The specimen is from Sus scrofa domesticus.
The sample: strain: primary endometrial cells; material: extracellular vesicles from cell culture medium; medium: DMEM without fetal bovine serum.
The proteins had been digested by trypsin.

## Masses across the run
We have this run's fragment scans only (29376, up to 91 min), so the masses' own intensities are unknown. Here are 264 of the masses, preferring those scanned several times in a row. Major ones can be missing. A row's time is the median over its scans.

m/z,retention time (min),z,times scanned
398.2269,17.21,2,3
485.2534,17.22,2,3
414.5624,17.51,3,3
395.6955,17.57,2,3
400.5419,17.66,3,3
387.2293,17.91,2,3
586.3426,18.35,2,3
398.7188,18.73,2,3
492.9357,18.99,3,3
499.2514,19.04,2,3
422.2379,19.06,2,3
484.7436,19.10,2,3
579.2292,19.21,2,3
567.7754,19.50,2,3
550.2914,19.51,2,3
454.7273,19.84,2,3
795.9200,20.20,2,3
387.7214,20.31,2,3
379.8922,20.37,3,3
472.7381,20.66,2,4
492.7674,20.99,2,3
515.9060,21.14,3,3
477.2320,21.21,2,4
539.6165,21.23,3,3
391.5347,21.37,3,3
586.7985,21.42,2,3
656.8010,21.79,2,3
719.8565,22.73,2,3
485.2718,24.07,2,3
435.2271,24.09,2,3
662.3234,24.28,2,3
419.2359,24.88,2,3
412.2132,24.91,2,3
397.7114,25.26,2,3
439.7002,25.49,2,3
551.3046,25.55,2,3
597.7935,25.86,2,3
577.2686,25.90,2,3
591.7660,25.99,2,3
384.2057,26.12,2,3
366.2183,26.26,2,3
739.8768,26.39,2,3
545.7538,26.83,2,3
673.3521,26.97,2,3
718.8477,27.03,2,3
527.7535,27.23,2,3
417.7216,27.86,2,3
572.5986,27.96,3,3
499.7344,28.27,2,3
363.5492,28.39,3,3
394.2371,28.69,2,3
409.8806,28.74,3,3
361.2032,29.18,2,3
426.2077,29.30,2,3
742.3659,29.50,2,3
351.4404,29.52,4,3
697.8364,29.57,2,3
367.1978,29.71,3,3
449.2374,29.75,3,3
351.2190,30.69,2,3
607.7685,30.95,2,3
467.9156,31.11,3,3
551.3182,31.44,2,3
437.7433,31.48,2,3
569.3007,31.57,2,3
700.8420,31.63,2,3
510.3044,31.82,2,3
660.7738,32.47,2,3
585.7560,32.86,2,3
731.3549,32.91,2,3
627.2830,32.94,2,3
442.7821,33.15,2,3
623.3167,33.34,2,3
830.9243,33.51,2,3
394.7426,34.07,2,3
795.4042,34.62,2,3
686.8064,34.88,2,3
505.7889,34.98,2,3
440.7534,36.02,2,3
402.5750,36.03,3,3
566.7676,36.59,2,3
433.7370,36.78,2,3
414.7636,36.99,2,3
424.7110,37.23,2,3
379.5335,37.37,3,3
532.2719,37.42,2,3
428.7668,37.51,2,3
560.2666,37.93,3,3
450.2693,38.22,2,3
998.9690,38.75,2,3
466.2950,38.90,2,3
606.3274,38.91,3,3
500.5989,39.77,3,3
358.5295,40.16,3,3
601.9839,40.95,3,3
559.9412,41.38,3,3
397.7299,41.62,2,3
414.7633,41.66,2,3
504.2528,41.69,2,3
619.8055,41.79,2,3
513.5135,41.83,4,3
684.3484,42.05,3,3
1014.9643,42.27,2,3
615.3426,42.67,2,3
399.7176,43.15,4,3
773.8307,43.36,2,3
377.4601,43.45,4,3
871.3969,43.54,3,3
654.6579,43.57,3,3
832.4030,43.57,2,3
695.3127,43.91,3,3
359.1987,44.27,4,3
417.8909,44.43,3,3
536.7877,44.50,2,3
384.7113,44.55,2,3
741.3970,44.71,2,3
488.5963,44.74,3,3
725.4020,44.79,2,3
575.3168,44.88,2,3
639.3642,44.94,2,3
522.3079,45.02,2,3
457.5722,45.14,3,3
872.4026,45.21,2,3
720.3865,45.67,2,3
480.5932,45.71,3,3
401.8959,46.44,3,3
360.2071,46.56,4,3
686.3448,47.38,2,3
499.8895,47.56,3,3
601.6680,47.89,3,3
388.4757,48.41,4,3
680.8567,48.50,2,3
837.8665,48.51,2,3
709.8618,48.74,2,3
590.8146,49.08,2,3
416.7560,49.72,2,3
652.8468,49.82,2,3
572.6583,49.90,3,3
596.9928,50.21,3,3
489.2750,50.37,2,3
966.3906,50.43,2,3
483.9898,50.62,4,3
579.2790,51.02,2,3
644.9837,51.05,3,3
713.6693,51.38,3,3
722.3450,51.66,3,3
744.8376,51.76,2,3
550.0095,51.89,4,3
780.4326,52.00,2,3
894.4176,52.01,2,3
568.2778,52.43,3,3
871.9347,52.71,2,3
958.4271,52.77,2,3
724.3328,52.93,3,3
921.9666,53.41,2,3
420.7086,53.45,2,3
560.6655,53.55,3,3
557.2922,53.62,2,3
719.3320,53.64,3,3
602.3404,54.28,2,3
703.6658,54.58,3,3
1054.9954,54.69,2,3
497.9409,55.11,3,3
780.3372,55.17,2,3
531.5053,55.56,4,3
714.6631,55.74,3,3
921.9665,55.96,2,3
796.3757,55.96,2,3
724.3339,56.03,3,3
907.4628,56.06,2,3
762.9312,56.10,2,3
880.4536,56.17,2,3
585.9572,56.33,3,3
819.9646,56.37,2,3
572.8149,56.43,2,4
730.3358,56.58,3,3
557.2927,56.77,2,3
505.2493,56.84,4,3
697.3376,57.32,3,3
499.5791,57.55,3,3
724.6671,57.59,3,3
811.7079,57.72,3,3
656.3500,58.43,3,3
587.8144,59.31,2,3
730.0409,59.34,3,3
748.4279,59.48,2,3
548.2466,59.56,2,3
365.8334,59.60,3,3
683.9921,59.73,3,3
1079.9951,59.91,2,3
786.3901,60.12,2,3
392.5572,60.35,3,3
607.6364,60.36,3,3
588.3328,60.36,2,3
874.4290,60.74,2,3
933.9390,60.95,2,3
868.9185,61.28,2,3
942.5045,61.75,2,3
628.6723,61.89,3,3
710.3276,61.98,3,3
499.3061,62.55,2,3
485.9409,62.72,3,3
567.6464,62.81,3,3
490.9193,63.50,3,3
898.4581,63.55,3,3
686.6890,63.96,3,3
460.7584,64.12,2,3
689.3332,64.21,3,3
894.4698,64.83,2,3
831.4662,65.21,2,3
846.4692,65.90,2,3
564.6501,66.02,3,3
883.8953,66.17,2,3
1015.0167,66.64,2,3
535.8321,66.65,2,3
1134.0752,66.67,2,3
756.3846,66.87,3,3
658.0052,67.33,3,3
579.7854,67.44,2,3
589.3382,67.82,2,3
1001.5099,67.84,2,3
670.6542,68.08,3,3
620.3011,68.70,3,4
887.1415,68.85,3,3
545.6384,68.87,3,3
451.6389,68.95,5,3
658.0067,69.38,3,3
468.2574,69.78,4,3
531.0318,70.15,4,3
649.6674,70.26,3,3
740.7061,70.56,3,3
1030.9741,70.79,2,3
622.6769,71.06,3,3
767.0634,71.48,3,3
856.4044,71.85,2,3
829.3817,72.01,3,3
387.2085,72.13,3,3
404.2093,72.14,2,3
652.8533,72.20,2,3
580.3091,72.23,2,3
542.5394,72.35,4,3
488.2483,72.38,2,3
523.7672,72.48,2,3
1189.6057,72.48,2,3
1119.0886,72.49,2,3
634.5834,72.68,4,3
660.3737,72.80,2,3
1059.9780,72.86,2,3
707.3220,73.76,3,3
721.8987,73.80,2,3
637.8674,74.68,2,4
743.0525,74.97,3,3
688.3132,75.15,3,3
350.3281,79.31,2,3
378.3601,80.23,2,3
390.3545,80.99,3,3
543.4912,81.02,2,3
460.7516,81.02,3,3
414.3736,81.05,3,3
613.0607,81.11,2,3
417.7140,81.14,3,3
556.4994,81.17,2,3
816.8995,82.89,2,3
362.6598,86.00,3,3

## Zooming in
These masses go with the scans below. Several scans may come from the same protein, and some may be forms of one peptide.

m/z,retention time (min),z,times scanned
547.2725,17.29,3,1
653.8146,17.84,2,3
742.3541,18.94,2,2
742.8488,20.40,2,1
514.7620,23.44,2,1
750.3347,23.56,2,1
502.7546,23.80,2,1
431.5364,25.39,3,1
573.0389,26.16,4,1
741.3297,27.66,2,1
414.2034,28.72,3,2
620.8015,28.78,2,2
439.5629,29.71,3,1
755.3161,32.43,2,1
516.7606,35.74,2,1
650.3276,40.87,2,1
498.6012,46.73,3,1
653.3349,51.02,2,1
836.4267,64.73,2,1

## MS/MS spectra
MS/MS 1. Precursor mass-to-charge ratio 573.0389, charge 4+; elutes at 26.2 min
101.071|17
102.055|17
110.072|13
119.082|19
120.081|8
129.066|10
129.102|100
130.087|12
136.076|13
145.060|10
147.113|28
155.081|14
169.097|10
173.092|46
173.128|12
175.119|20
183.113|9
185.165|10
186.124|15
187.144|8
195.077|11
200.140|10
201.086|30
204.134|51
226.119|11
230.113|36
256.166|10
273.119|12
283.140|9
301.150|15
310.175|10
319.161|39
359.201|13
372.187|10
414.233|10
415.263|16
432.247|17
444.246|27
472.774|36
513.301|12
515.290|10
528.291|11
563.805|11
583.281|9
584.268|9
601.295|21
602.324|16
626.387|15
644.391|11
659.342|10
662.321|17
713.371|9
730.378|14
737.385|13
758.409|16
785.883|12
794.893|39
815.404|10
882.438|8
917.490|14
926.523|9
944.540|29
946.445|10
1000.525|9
Labelled peaks:
* 101.071 = imm(Q)
* 102.055 = imm(E)
* 129.102 = y1-H2O
* 130.087 = y1-NH3
* 147.113 = y1
* 230.113 = b2
* 273.119 = int. SNA
* 283.140 = int. VSN-H2O
* 301.150 = int. VSN
* 372.187 = int. VSNA
* 444.246 = y4
* 583.281 = b6-H2O
* 584.268 = b6-NH3
* 601.295 = b6
* 737.385 = y15²⁺
* 758.409 = y7
* 785.883 = b17-NH3²⁺
* 794.893 = y16²⁺
* 815.404 = b8
* 1000.525 = y9
Proposed sequence: TQVSNAVN[Deamidated]GGSSGKLEGEKPAEK with an M+1 precursor
Probability: 90%
Alternatives: -

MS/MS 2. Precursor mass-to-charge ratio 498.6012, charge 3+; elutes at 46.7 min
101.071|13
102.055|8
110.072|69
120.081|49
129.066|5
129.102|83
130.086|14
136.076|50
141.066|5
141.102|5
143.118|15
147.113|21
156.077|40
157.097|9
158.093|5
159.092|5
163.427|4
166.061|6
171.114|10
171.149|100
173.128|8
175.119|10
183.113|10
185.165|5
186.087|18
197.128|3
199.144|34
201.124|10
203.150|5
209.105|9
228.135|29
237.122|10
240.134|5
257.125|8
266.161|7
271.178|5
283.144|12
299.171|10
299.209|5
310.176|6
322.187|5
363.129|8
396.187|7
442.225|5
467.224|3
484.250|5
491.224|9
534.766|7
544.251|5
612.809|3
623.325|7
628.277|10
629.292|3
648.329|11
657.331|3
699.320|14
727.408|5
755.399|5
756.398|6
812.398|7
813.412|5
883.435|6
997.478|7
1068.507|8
Labelled peaks:
* 110.072 = imm(H)
* 136.076 = imm(Y)
* 156.077 = y1
* 171.149 = a2
* 199.144 = b2
* 257.125 = int. ANA
* 299.171 = int. NAL
* 442.225 = y7²⁺
* 534.766 = y9²⁺
* 612.809 = y11²⁺
* 628.277 = y4
* 648.329 = y12²⁺
* 699.320 = y5
* 812.398 = y6
* 883.435 = y7
* 997.478 = y8
* 1068.507 = y9
Proposed sequence: VVAGVANALAH[Oxidation]RYH
Probability: 60%
Alternatives: VVAGVANALAHRYH[Oxidation] (5%)
The fragments leave the site open.

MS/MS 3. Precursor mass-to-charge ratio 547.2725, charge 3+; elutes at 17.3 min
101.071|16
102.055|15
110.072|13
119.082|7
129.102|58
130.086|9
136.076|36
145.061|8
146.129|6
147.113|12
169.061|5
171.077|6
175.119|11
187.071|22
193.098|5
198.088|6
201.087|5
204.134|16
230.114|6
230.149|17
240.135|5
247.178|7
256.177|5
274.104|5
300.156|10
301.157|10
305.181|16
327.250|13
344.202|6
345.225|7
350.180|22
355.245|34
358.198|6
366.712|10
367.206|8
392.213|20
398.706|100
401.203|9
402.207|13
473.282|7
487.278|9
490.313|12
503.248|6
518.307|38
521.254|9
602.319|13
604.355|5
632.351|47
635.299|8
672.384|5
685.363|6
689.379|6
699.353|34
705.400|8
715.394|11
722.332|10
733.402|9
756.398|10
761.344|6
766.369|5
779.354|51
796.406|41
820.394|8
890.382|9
Labelled peaks:
* 101.071 = imm(Q)
* 102.055 = imm(E)
* 129.102 = y1-H2O
* 130.086 = y1-NH3
* 136.076 = imm(Y)
* 147.113 = y1
* 204.134 = y2
* 256.177 = b2
* 305.181 = y3
* 327.250 = a3
* 355.245 = b3
* 358.198 = b6-H2O²⁺
* 367.206 = b6²⁺
* 392.213 = y4
* 490.313 = a4
* 503.248 = y5-H2O
* 518.307 = b4
* 521.254 = y5
* 604.355 = a5
* 632.351 = b5
* 635.299 = y6
* 705.400 = a6
* 715.394 = b6-H2O
* 722.332 = y7
* 733.402 = b6
* 761.344 = y8-H2O
* 779.354 = y8
* 890.382 = y9-NH3
Proposed sequence: RVVYNTQGSNESTGK
Probability: 99%
Alternatives: -

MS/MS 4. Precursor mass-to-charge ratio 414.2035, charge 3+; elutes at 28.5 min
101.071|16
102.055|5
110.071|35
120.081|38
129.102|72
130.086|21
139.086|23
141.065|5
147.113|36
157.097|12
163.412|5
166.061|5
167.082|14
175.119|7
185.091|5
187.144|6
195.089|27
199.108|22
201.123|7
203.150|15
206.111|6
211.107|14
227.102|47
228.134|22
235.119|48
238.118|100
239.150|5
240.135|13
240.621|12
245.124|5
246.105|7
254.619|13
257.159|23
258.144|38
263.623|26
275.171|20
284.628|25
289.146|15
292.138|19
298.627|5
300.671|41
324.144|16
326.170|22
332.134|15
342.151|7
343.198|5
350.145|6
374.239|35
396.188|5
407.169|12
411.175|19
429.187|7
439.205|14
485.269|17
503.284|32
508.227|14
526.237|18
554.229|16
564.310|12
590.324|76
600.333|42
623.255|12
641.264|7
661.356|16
Labelled peaks:
* 101.071 = imm(Q)
* 102.055 = imm(E)
* 110.071 = imm(H)
* 120.081 = imm(F)
* 129.102 = y1-H2O
* 130.086 = y1-NH3
* 147.113 = y1
* 185.091 = a2
* 257.159 = y2-H2O
* 258.144 = y2-NH3
* 275.171 = y2
* 292.138 = int. PHG
* 300.671 = y5²⁺
* 326.170 = int. PEV
* 332.134 = b3-H2O
* 350.145 = b3
* 374.239 = y3
* 407.169 = b4
* 429.187 = int. HGFS
* 439.205 = int. PHGF
* 485.269 = y4-H2O
* 503.284 = y4
* 526.237 = a5
* 554.229 = b5
* 600.333 = y5
* 623.255 = b6-H2O
* 641.264 = b6
Proposed sequence: DPHGFSPEVQK
Probability: 99%
Alternatives: -

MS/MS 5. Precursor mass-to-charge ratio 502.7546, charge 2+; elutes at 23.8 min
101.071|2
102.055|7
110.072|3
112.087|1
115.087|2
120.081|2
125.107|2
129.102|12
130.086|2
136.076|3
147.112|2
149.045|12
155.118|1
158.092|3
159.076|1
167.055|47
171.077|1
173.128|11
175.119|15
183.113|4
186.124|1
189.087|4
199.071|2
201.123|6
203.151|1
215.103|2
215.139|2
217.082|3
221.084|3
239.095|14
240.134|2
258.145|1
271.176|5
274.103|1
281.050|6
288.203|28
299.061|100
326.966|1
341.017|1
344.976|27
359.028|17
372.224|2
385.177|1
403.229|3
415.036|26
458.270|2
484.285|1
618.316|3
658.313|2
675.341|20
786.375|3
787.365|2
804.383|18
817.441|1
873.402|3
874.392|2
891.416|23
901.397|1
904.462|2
Labelled peaks:
* 102.055 = imm(E)
* 112.087 = imm(R-NH3)
* 158.092 = y1-NH3
* 173.128 = a2
* 175.119 = y1
* 183.113 = b2-H2O
* 201.123 = b2
* 271.176 = y2-NH3
* 274.103 = int. SEG
* 288.203 = y2
* 403.229 = y3
* 618.316 = y5
* 658.313 = y6-NH3
* 675.341 = y6
* 786.375 = y7-H2O
* 804.383 = y7
* 873.402 = y8-H2O
* 874.392 = y8-NH3
* 891.416 = y8
Proposed sequence: LSEGNTDLR
Probability: 99%
Alternatives: -

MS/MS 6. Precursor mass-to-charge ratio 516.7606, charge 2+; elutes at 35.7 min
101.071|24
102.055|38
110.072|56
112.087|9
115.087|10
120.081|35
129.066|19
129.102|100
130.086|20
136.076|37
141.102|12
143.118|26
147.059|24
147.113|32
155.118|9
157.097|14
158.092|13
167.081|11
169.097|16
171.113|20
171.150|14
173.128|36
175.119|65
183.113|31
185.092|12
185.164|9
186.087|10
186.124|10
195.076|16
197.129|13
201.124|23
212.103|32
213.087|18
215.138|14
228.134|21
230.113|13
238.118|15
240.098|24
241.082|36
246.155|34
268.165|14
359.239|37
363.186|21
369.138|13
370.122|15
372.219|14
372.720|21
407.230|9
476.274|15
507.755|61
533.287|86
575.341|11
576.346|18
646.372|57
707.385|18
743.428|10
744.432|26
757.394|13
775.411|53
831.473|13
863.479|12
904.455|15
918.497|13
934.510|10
Labelled peaks:
* 101.071 = a1
* 102.055 = imm(E)
* 112.087 = imm(R-NH3)
* 158.092 = y1-NH3
* 175.119 = y1
* 230.113 = a2
* 240.098 = b2-H2O
* 241.082 = b2-NH3
* 246.155 = y2
* 359.239 = y3
* 369.138 = b3-H2O
* 370.122 = b3-NH3
* 507.755 = p-H2O²⁺
* 533.287 = y4
* 646.372 = y5
* 757.394 = y6-H2O
* 775.411 = y6
* 904.455 = y7
Proposed sequence: QEELC[+71.0371]LAR
Probability: 90%
Alternatives: -
Likely also present: LSSPAVITDK, charge 2, m/z 515.79; its peaks: y1 147.113, b2 201.124, y3 363.186, y4 476.274, y5 575.341, y7 743.428

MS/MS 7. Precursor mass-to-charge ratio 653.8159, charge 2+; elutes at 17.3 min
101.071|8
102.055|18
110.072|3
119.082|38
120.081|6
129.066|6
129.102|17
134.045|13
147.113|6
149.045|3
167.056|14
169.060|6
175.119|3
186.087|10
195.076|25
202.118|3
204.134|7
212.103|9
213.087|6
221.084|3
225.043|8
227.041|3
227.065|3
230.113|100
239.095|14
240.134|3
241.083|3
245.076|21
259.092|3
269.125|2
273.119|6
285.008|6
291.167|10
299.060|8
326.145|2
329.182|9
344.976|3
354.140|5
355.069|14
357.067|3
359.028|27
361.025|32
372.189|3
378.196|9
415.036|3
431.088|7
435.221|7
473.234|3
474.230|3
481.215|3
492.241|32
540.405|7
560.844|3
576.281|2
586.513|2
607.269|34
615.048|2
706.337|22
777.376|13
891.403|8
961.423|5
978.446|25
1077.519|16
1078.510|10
Labelled peaks:
* 101.071 = imm(Q)
* 129.102 = y1-H2O
* 147.113 = y1
* 186.087 = int. NA
* 202.118 = a2
* 204.134 = y2
* 212.103 = b2-H2O
* 213.087 = b2-NH3
* 230.113 = b2
* 273.119 = int. SNA
* 291.167 = y3
* 329.182 = b3
* 372.189 = int. VSNA
* 378.196 = y4
* 435.221 = y5
* 474.230 = y6-H2O
* 481.215 = y11-NH3²⁺
* 492.241 = y6
* 607.269 = y7
* 706.337 = y8
* 777.376 = y9
* 961.423 = y11-NH3
* 978.446 = y11
* 1077.519 = y12
Proposed sequence: TQVSNAVN[Deamidated]GGSSGK
Probability: 99%
Alternatives: -

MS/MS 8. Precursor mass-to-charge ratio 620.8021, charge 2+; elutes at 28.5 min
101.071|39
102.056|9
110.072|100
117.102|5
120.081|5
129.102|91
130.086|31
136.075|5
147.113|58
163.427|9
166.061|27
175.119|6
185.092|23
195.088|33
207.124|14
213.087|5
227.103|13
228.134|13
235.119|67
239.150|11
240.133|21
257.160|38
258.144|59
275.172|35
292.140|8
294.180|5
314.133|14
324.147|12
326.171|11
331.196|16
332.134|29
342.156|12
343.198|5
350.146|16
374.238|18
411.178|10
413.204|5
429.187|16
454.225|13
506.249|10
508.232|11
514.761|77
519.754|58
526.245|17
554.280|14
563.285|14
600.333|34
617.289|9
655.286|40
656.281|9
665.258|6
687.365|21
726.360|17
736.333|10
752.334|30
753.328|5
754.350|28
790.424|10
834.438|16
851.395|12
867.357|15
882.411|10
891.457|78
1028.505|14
Same neutral mass as scan 4, in a different charge state and at about the same time. Recurring here: that scan's b3, y1, y2, y3 and y5.
Labelled peaks:
* 101.071 = imm(Q)
* 102.056 = imm(E)
* 110.072 = imm(H)
* 120.081 = imm(F)
* 129.102 = y1-H2O
* 130.086 = y1-NH3
* 147.113 = y1
* 185.092 = a2
* 195.088 = int. HG
* 207.124 = int. PH-CO
* 213.087 = b2
* 227.103 = int. PE
* 228.134 = int. VQ
* 235.119 = int. PH
* 257.160 = y2-H2O
* 258.144 = y2-NH3
* 275.172 = y2
* 292.140 = int. PHG
* 314.133 = int. SPE
* 326.171 = int. PEV
* 332.134 = b3-H2O
* 342.156 = int. HGF
* 350.146 = b3
* 374.238 = y3
* 413.204 = int. SPEV
* 429.187 = int. HGFS
* 506.249 = y9-NH3²⁺
* 514.761 = y9²⁺
* 554.280 = y10-H2O²⁺
* 563.285 = y10²⁺
* 600.333 = y5
* 687.365 = y6
* 834.438 = y7
* 867.357 = b8
* 891.457 = y8
* 1028.505 = y9
Proposed sequence: DPHGFSPEVQK
Probability: 99%
Alternatives: -

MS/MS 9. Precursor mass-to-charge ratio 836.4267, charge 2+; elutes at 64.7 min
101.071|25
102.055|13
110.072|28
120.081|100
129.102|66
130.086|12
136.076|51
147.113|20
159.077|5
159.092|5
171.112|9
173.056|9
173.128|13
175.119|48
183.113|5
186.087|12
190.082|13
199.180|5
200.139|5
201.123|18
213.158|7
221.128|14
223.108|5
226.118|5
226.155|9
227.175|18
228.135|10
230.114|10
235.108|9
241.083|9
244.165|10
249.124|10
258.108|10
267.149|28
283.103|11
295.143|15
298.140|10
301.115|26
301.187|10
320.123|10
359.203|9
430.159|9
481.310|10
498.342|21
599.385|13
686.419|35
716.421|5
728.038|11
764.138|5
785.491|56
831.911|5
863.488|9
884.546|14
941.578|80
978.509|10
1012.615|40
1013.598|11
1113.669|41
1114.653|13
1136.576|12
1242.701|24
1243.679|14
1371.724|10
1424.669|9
Labelled peaks:
* 101.071 = imm(Q)
* 102.055 = imm(E)
* 173.056 = b2
* 175.119 = y1
* 228.135 = int. AGV
* 230.114 = int. TAG
* 283.103 = b3-H2O
* 301.115 = b3
* 430.159 = b4
* 481.310 = y4-NH3
* 498.342 = y4
* 599.385 = y5
* 686.419 = y6
* 785.491 = y7
* 884.546 = y8
* 941.578 = y9
* 1012.615 = y10
* 1113.669 = y11
* 1242.701 = y12
* 1371.724 = y13
Proposed sequence: N[Deamidated]GQEETAGVVSTPLIR
Probability: 98%
Alternatives: -

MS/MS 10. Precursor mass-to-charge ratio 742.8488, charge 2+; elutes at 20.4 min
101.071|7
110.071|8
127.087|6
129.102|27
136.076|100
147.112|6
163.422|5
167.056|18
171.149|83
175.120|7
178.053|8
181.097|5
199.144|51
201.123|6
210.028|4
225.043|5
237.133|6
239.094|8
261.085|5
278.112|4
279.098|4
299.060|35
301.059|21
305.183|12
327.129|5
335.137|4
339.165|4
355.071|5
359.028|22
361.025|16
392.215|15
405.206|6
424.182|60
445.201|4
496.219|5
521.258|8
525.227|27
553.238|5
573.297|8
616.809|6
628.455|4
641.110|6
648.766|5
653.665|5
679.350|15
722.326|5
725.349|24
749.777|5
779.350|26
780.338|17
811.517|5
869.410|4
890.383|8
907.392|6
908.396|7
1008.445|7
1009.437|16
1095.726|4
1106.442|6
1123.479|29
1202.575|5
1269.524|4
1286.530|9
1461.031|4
Compared with scan 3, the neutral mass is about 155.11 Da lighter. Shared peaks include that scan's y1, y3, y4, y5, y7 and y8.
Labelled peaks:
* 129.102 = y1-H2O
* 136.076 = imm(Y)
* 147.112 = y1
* 171.149 = a2
* 199.144 = b2
* 278.112 = int. YN
* 305.183 = y3
* 392.215 = y4
* 496.219 = y10-H2O²⁺
* 521.258 = y5
* 553.238 = y11-H2O²⁺
* 722.326 = y7
* 779.350 = y8
* 890.383 = y9-H2O
* 908.396 = y9
* 1009.437 = y10
* 1106.442 = y11-NH3
* 1123.479 = y11
* 1269.524 = y12-NH3
* 1286.530 = y12
Proposed sequence: VVYNTQ[Deamidated]GSNESTGK
Probability: 75%
Alternatives: VVYNTQGSN[Deamidated]ESTGK (15%); VVYN[Deamidated]TQGSNESTGK (5%)
The fragments leave the site open.

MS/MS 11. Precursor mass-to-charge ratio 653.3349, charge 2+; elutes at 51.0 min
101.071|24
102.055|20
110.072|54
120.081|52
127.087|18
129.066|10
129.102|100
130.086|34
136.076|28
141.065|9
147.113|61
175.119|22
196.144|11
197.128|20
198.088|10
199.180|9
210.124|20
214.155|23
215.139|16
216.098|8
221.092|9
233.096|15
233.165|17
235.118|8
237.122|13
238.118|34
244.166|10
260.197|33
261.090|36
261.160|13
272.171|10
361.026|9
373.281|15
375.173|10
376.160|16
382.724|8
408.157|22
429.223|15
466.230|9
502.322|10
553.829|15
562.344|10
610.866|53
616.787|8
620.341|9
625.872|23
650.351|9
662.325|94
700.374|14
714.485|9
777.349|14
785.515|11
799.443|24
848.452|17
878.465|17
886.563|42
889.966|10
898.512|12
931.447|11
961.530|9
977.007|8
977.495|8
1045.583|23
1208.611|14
Labelled peaks:
* 120.081 = imm(F)
* 175.119 = y1
* 233.096 = a2
* 261.090 = b2
* 272.171 = y2
* 408.157 = b3
* 700.374 = y6
* 799.443 = y7
* 898.512 = y8
* 1045.583 = y9
* 1208.611 = y10
Proposed sequence: PM[Dioxidation]FVVNTNVPR
Probability: 90%
Alternatives: -

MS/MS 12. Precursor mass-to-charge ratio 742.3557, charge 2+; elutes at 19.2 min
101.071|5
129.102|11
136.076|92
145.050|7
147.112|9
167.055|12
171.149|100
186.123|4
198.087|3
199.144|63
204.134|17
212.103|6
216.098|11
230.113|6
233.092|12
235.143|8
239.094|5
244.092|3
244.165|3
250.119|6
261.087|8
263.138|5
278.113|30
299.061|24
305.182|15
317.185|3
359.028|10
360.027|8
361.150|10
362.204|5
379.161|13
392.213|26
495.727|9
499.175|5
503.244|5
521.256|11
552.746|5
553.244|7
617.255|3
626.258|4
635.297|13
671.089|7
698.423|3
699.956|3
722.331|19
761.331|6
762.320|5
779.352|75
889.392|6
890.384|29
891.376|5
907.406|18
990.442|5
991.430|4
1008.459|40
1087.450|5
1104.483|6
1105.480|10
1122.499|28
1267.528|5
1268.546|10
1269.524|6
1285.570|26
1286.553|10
Against scan 3, the neutral mass is about 156.10 Da lighter. Recurring here: that scan's y1, y2, y3, y4, y5, y6, y7 and y8. Shifted by that mass: scan 3's b3 to 199.144 (b2 here), b4 to 362.204 (b3 here).
Labelled peaks:
* 101.071 = imm(Q)
* 129.102 = y1-H2O
* 136.076 = imm(Y)
* 147.112 = y1
* 171.149 = a2
* 186.123 = y2-H2O
* 198.087 = int. NT-H2O
* 199.144 = b2
* 204.134 = y2
* 212.103 = int. TQ-H2O
* 216.098 = int. NT
* 230.113 = int. TQ
* 235.143 = int. VY-CO
* 244.092 = int. NE
* 250.119 = int. YN-CO
* 263.138 = int. VY
* 278.113 = int. YN
* 305.182 = y3
* 361.150 = int. YNT-H2O
* 362.204 = b3
* 379.161 = int. YNT
* 392.213 = y4
* 495.727 = y10-H2O²⁺
* 503.244 = y5-H2O
* 521.256 = y5
* 552.746 = y11-H2O²⁺
* 553.244 = y11-NH3²⁺
* 635.297 = y6
* 722.331 = y7
* 762.320 = y8-NH3
* 779.352 = y8
* 889.392 = y9-H2O
* 890.384 = y9-NH3
* 907.406 = y9
* 990.442 = y10-H2O
* 991.430 = y10-NH3
* 1008.459 = y10
* 1104.483 = y11-H2O
* 1105.480 = y11-NH3
* 1122.499 = y11
* 1268.546 = y12-NH3
* 1285.570 = y12
Proposed sequence: VVYNTQGSNESTGK
Probability: 99%
Alternatives: -

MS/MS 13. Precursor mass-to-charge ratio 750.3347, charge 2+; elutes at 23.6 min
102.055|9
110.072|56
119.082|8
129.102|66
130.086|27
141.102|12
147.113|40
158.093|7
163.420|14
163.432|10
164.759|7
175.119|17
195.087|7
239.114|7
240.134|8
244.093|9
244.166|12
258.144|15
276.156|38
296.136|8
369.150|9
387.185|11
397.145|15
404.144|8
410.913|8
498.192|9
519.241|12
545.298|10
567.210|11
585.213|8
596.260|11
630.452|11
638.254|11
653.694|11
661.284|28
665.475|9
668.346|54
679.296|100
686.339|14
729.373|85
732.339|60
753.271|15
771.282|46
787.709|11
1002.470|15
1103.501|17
Labelled peaks:
* 102.055 = imm(E)
* 110.072 = imm(H)
* 129.102 = y1-H2O
* 130.086 = y1-NH3
* 147.113 = y1
* 195.087 = int. GH
* 239.114 = int. HT
* 244.093 = int. NE
* 258.144 = y2-H2O
* 276.156 = y2
* 296.136 = int. GHT
* 369.150 = a4
* 387.185 = y3-H2O
* 397.145 = b4
* 498.192 = b5
* 519.241 = y4
* 567.210 = b6-H2O
* 638.254 = b7-H2O
* 729.373 = y6
* 753.271 = b8-H2O
* 771.282 = b8
* 1002.470 = y9
* 1103.501 = y10
Proposed sequence: SN[Deamidated]GHTSADPLNEEK
Probability: 85%
Alternatives: -

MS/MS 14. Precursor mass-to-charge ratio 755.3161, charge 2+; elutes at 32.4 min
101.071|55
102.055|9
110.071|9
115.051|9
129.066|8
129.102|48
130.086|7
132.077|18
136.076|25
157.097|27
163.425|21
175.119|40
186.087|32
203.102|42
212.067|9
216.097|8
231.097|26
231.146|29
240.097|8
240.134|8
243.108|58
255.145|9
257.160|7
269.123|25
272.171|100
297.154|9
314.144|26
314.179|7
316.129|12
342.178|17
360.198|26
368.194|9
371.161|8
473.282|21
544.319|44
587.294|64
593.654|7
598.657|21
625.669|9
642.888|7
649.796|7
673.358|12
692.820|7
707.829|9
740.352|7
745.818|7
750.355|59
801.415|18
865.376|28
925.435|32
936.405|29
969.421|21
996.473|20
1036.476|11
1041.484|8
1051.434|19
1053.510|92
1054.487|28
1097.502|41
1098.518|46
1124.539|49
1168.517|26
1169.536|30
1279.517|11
Labelled peaks:
* 102.055 = imm(E)
* 136.076 = imm(Y)
* 175.119 = y1
* 203.102 = a2
* 231.097 = b2
* 255.145 = y2-NH3
* 272.171 = y2
* 587.294 = y4
* 750.355 = y5
* 865.376 = y6
* 936.405 = y7
* 1051.434 = y8
* 1279.517 = y10
Proposed sequence: TENNDADYPW[Dioxidation]PR
Probability: 90%
Alternatives: -

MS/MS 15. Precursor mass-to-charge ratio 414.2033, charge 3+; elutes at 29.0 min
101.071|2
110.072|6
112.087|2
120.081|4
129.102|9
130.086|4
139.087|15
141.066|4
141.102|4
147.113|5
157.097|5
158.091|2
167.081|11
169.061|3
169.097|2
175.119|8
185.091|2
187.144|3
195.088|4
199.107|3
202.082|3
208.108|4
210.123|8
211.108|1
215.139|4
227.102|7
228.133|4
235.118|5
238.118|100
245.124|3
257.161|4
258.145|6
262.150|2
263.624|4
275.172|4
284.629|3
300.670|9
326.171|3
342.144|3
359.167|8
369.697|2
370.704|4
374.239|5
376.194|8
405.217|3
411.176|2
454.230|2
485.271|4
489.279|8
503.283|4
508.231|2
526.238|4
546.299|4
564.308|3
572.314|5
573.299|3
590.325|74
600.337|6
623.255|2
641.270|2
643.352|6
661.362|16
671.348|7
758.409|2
The same precursor as scan 4. Shared peaks include scan 4's b6, y1, y2, y3, y4, y5 and y5²⁺.
Labelled peaks:
* 101.071 = imm(Q)
* 110.072 = imm(H)
* 120.081 = imm(F)
* 129.102 = y1-H2O
* 130.086 = y1-NH3
* 147.113 = y1
* 185.091 = a2
* 257.161 = y2-H2O
* 258.145 = y2-NH3
* 275.172 = y2
* 300.670 = y5²⁺
* 374.239 = y3
* 485.271 = y4-H2O
* 503.283 = y4
* 600.337 = y5
* 623.255 = b6-H2O
* 641.270 = b6
Proposed sequence: DPHGFSPEVQK
Probability: 90%
Alternatives: -

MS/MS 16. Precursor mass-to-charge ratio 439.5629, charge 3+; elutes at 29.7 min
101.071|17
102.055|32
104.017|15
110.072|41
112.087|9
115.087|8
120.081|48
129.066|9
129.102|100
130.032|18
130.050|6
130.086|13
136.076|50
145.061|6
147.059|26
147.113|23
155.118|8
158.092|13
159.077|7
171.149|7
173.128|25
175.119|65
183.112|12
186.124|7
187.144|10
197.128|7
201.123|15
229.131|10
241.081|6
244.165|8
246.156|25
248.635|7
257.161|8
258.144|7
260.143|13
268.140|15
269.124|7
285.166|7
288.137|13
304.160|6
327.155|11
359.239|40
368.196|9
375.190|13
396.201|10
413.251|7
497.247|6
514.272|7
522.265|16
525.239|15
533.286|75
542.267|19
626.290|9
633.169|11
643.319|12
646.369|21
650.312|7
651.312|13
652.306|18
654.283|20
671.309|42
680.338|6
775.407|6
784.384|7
Relative to scan 6, this peptide measures about 284.16 Da heavier. Shared peaks include scan 6's y1, y2, y3, y4, y5 and y6.
Labelled peaks:
* 101.071 = a1
* 102.055 = imm(E)
* 112.087 = imm(R-NH3)
* 158.092 = y1-NH3
* 175.119 = y1
* 229.131 = y2-NH3
* 246.156 = y2
* 268.140 = b2-NH3
* 285.166 = b2
* 327.155 = b5-H2O²⁺
* 359.239 = y3
* 396.201 = b3-NH3
* 514.272 = a4
* 525.239 = b4-NH3
* 533.286 = y4
* 542.267 = b4
* 643.319 = a5
* 646.369 = y5
* 654.283 = b5-NH3
* 671.309 = b5
* 775.407 = y6
Proposed sequence: QRQEELC[+71.0371]LAR
Probability: 90%
Alternatives: -

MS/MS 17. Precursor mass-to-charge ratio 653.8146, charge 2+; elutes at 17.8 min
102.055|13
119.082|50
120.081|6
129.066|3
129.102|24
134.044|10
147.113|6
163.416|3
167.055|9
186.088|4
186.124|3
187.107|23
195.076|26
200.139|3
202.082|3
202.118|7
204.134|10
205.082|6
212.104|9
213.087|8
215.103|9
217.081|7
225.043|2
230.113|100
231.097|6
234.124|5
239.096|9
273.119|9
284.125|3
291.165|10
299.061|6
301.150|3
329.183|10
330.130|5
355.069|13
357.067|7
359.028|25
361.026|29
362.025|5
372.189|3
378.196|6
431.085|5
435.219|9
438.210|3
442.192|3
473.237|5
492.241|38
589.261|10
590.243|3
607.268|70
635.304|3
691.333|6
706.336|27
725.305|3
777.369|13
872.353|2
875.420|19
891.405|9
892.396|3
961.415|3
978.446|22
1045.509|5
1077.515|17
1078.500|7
The same precursor as scan 7. Shared peaks include that scan's y4, y5, y6, y7, y8, y9, y11 and y12.
Labelled peaks:
* 129.102 = y1-H2O
* 147.113 = y1
* 186.088 = int. NA
* 186.124 = y2-H2O
* 187.107 = y2-NH3
* 202.082 = int. SN
* 202.118 = a2
* 204.134 = y2
* 212.104 = b2-H2O
* 213.087 = b2-NH3
* 215.103 = int. VN[Deamidated]
* 230.113 = b2
* 273.119 = int. SNA
* 291.165 = y3
* 301.150 = int. VSN
* 329.183 = b3
* 372.189 = int. VSNA
* 378.196 = y4
* 435.219 = y5
* 492.241 = y6
* 589.261 = y7-H2O
* 590.243 = y7-NH3
* 607.268 = y7
* 706.336 = y8
* 777.369 = y9
* 961.415 = y11-NH3
* 978.446 = y11
* 1077.515 = y12
Proposed sequence: TQVSNAVN[Deamidated]GGSSGK
Probability: 99%
Alternatives: -

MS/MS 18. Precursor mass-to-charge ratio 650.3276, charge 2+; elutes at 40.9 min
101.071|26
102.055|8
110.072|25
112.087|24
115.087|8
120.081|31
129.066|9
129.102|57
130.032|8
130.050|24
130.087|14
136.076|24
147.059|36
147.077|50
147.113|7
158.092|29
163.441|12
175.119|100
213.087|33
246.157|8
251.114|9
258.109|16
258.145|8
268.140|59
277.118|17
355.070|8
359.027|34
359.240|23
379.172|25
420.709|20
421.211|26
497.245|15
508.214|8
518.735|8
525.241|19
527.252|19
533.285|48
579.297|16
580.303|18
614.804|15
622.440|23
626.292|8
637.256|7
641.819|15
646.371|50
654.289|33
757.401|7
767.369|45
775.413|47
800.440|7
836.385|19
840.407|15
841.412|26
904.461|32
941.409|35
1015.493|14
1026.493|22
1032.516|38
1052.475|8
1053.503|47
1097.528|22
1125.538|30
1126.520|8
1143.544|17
Relative to scan 16, the neutral mass is about 17.03 Da lighter. Shared peaks include that scan's y1, y2, y3, y4, y5 and y6. Shifted by that mass: that scan's b2 to 268.140, b4 to 525.241, b5 to 654.289.
Labelled peaks:
* 101.071 = imm(Q)
* 102.055 = imm(E)
* 112.087 = imm(R-NH3)
* 158.092 = y1-NH3
* 175.119 = y1
* 246.157 = y2
* 251.114 = b2-NH3
* 258.109 = int. QE
* 268.140 = b2
* 359.240 = y3
* 379.172 = b3-NH3
* 497.245 = a4
* 508.214 = b4-NH3
* 525.241 = b4
* 533.285 = y4
* 626.292 = a5
* 637.256 = b5-NH3
* 641.819 = p-NH3²⁺
* 646.371 = y5
* 654.289 = b5
* 757.401 = y6-H2O
* 767.369 = b6
* 775.413 = y6
* 904.461 = y7
* 941.409 = b7
* 1015.493 = y8-NH3
* 1032.516 = y8
* 1125.538 = b9
Proposed sequence: [-17.0265]-QRQEELC[+71.0371]LAR
Probability: 90%
Alternatives: -

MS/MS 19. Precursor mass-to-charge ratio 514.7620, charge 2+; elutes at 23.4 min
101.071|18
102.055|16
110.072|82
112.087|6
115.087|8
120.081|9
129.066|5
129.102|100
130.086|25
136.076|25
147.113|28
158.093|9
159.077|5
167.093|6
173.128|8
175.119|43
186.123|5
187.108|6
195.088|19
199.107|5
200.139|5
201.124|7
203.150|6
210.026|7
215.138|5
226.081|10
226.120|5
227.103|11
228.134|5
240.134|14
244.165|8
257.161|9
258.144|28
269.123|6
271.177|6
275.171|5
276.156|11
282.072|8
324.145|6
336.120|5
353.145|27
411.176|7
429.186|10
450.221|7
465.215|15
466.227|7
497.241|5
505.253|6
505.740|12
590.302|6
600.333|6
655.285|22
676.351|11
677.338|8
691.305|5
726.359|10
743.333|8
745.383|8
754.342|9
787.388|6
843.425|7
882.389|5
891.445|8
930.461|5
Relative to scan 15, this peptide measures about 212.08 Da lighter. Recurring here: that scan's y1, y2 and y5. Shifted by that mass: scan 15's b6 to 429.186 (b4 here).
Labelled peaks:
* 101.071 = imm(Q)
* 102.055 = imm(E)
* 110.072 = imm(H)
* 120.081 = imm(F)
* 129.102 = y1-H2O
* 130.086 = y1-NH3
* 147.113 = y1
* 167.093 = a2
* 195.088 = b2
* 257.161 = y2-H2O
* 258.144 = y2-NH3
* 275.171 = y2
* 324.145 = b3-H2O
* 411.176 = b4-H2O
* 429.186 = b4
* 600.333 = y5
* 655.285 = b6
* 726.359 = a7
* 754.342 = b7
* 891.445 = y8
Proposed sequence: HGFSPEVQK
Probability: 99%
Alternatives: -

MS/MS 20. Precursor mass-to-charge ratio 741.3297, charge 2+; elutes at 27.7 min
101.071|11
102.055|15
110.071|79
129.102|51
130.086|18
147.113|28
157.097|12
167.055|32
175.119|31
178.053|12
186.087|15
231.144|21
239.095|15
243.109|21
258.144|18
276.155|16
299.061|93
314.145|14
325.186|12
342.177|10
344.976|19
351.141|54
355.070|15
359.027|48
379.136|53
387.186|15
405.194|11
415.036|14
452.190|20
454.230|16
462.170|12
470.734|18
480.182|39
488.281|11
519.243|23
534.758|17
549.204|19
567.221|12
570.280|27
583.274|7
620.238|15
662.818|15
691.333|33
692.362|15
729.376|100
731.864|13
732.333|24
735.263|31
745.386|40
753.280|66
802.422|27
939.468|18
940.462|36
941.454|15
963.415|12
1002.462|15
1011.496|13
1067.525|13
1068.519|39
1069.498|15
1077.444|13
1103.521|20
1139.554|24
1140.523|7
Against scan 13, the neutral mass is about 18.01 Da lighter. Recurring here: scan 13's y1, y2, y4, y6 and y10. Shifted by that mass: that scan's b4 to 379.136, b5 to 480.182, b8 to 753.280.
Labelled peaks:
* 102.055 = imm(E)
* 110.071 = imm(H)
* 129.102 = y1-H2O
* 130.086 = y1-NH3
* 147.113 = y1
* 258.144 = y2-H2O
* 276.155 = y2
* 325.186 = int. PLN
* 351.141 = a4
* 379.136 = b4
* 387.186 = y3-H2O
* 405.194 = y3
* 452.190 = a5
* 454.230 = int. PLNE
* 462.170 = b5-H2O
* 480.182 = b5
* 519.243 = y4
* 549.204 = b6-H2O
* 567.221 = b6
* 583.274 = int. PLNEE
* 620.238 = b7-H2O
* 729.376 = y6
* 735.263 = b8-H2O
* 753.280 = b8
* 963.415 = b10
* 1103.521 = y10
Proposed sequence: SN[Ammonia-loss]GHTSADPLNEEK
Probability: 70%
Alternatives: -

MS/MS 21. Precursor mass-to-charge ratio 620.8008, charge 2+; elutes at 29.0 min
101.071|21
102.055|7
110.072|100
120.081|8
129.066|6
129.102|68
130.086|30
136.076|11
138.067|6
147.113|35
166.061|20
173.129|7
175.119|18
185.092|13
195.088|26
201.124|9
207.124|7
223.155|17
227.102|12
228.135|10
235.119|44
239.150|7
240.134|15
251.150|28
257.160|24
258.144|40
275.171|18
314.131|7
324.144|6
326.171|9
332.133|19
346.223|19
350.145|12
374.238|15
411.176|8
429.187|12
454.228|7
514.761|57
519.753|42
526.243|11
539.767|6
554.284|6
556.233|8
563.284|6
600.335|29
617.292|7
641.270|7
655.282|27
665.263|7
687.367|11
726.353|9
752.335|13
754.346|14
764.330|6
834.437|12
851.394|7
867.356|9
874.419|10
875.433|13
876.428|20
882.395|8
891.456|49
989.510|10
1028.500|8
Same neutral mass as scan 15, in a different charge state and at about the same time. Recurring here: scan 15's b6, y1, y2, y3 and y5.
Labelled peaks:
* 101.071 = imm(Q)
* 102.055 = imm(E)
* 110.072 = imm(H)
* 120.081 = imm(F)
* 129.102 = y1-H2O
* 130.086 = y1-NH3
* 147.113 = y1
* 185.092 = a2
* 195.088 = int. HG
* 207.124 = int. PH-CO
* 227.102 = int. PE
* 228.135 = int. VQ
* 235.119 = int. PH
* 257.160 = y2-H2O
* 258.144 = y2-NH3
* 275.171 = y2
* 326.171 = int. PEV
* 332.133 = b3-H2O
* 350.145 = b3
* 374.238 = y3
* 429.187 = int. HGFS
* 454.228 = int. PEVQ
* 514.761 = y9²⁺
* 526.243 = int. PHGFS
* 554.284 = y10-H2O²⁺
* 563.284 = y10²⁺
* 600.335 = y5
* 641.270 = b6
* 687.367 = y6
* 834.437 = y7
* 867.356 = b8
* 874.419 = y8-NH3
* 891.456 = y8
* 1028.500 = y9
Proposed sequence: DPHGFSPEVQK
Probability: 99%
Alternatives: -

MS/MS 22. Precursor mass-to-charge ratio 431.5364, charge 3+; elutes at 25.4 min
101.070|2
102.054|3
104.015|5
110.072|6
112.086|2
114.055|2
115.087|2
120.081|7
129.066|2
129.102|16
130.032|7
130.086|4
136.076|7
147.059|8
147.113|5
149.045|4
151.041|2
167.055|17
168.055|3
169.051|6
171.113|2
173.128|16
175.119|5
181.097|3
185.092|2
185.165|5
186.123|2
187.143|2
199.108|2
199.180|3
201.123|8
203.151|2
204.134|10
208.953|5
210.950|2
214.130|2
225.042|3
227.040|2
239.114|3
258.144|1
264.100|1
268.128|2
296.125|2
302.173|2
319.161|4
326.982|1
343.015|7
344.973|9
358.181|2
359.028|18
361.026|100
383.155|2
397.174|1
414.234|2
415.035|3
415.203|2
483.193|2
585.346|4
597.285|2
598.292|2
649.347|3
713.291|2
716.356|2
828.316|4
Labelled peaks:
* 110.072 = imm(H)
* 129.102 = y1-H2O
* 130.086 = y1-NH3
* 136.076 = imm(Y)
* 147.113 = y1
* 186.123 = y2-H2O
* 199.180 = a2
* 204.134 = y2
* 319.161 = y3
* 483.193 = y8²⁺
* 713.291 = y6
* 828.316 = y7
Proposed sequence: IITHN[+0.9840]GYC[+71.0371]DGK
Probability: 45%
Alternatives: LITHN[+0.9840]GYC[+71.0371]DGK (45%)
Mass alone cannot separate the I and L versions.

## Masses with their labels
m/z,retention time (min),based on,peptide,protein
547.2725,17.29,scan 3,RVVYNTQGSNESTGK,small monomeric GTPase (A0A8D1XXP8)
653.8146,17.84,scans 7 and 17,TQVSNAVN[Deamidated]GGSSGK,small monomeric GTPase (A0A8D1XXP8)
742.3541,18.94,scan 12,VVYNTQGSNESTGK,small monomeric GTPase (A0A8D1XXP8)
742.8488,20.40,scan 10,VVYNTQ[Deamidated]GSNESTGK (site uncertain),small monomeric GTPase (A0A8D1XXP8)
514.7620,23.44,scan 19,HGFSPEVQK,RBP4
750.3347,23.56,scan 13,SN[Deamidated]GHTSADPLNEEK,RAB27A
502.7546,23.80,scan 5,LSEGNTDLR,APOM
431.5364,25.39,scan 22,IITHN[+0.9840]GYC[+71.0371]DGK (I or L uncertain),RBP4
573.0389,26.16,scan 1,TQVSNAVN[Deamidated]GGSSGKLEGEKPAEK with an M+1 precursor,small monomeric GTPase (A0A8D1XXP8)
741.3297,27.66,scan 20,SN[Ammonia-loss]GHTSADPLNEEK (uncertain),"RAB27A, if the peptide is right"
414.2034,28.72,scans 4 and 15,DPHGFSPEVQK,RBP4
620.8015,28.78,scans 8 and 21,DPHGFSPEVQK,RBP4
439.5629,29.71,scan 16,QRQEELC[+71.0371]LAR,RBP4
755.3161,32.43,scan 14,TENNDADYPW[Dioxidation]PR,Uroplakin-1b (A0A4X1T2L8)
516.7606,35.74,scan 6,QEELC[+71.0371]LAR,RBP4
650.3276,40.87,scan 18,[-17.0265]-QRQEELC[+71.0371]LAR,RBP4
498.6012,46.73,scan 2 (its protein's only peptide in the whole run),VVAGVANALAH[Oxidation]RYH (uncertain),"HBB of Bos taurus (or a close relative), a contaminant, if the peptide is right (rests on one peptide)"
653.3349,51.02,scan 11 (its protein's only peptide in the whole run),PM[Dioxidation]FVVNTNVPR,MIF (rests on one peptide)
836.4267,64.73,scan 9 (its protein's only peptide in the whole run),N[Deamidated]GQEETAGVVSTPLIR,"SLA class II histocompatibility antigen, DQ haplotype C beta chain (P15982) (rests on one peptide)"

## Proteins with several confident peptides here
- Scans 1, 3, 7, 10, 12 and 17: 4 peptides of small monomeric GTPase (A0A8D1XXP8). These scans cover residues 79-93 and 221-243 of its 247 residues.
- Scans 4, 6, 8, 15, 16, 18, 19, 21 and 22: 5 peptides of Retinol-binding protein 4 (RBP4, P27485). These scans cover residues 158-168, 172-181 and 185-195 of its 201 residues.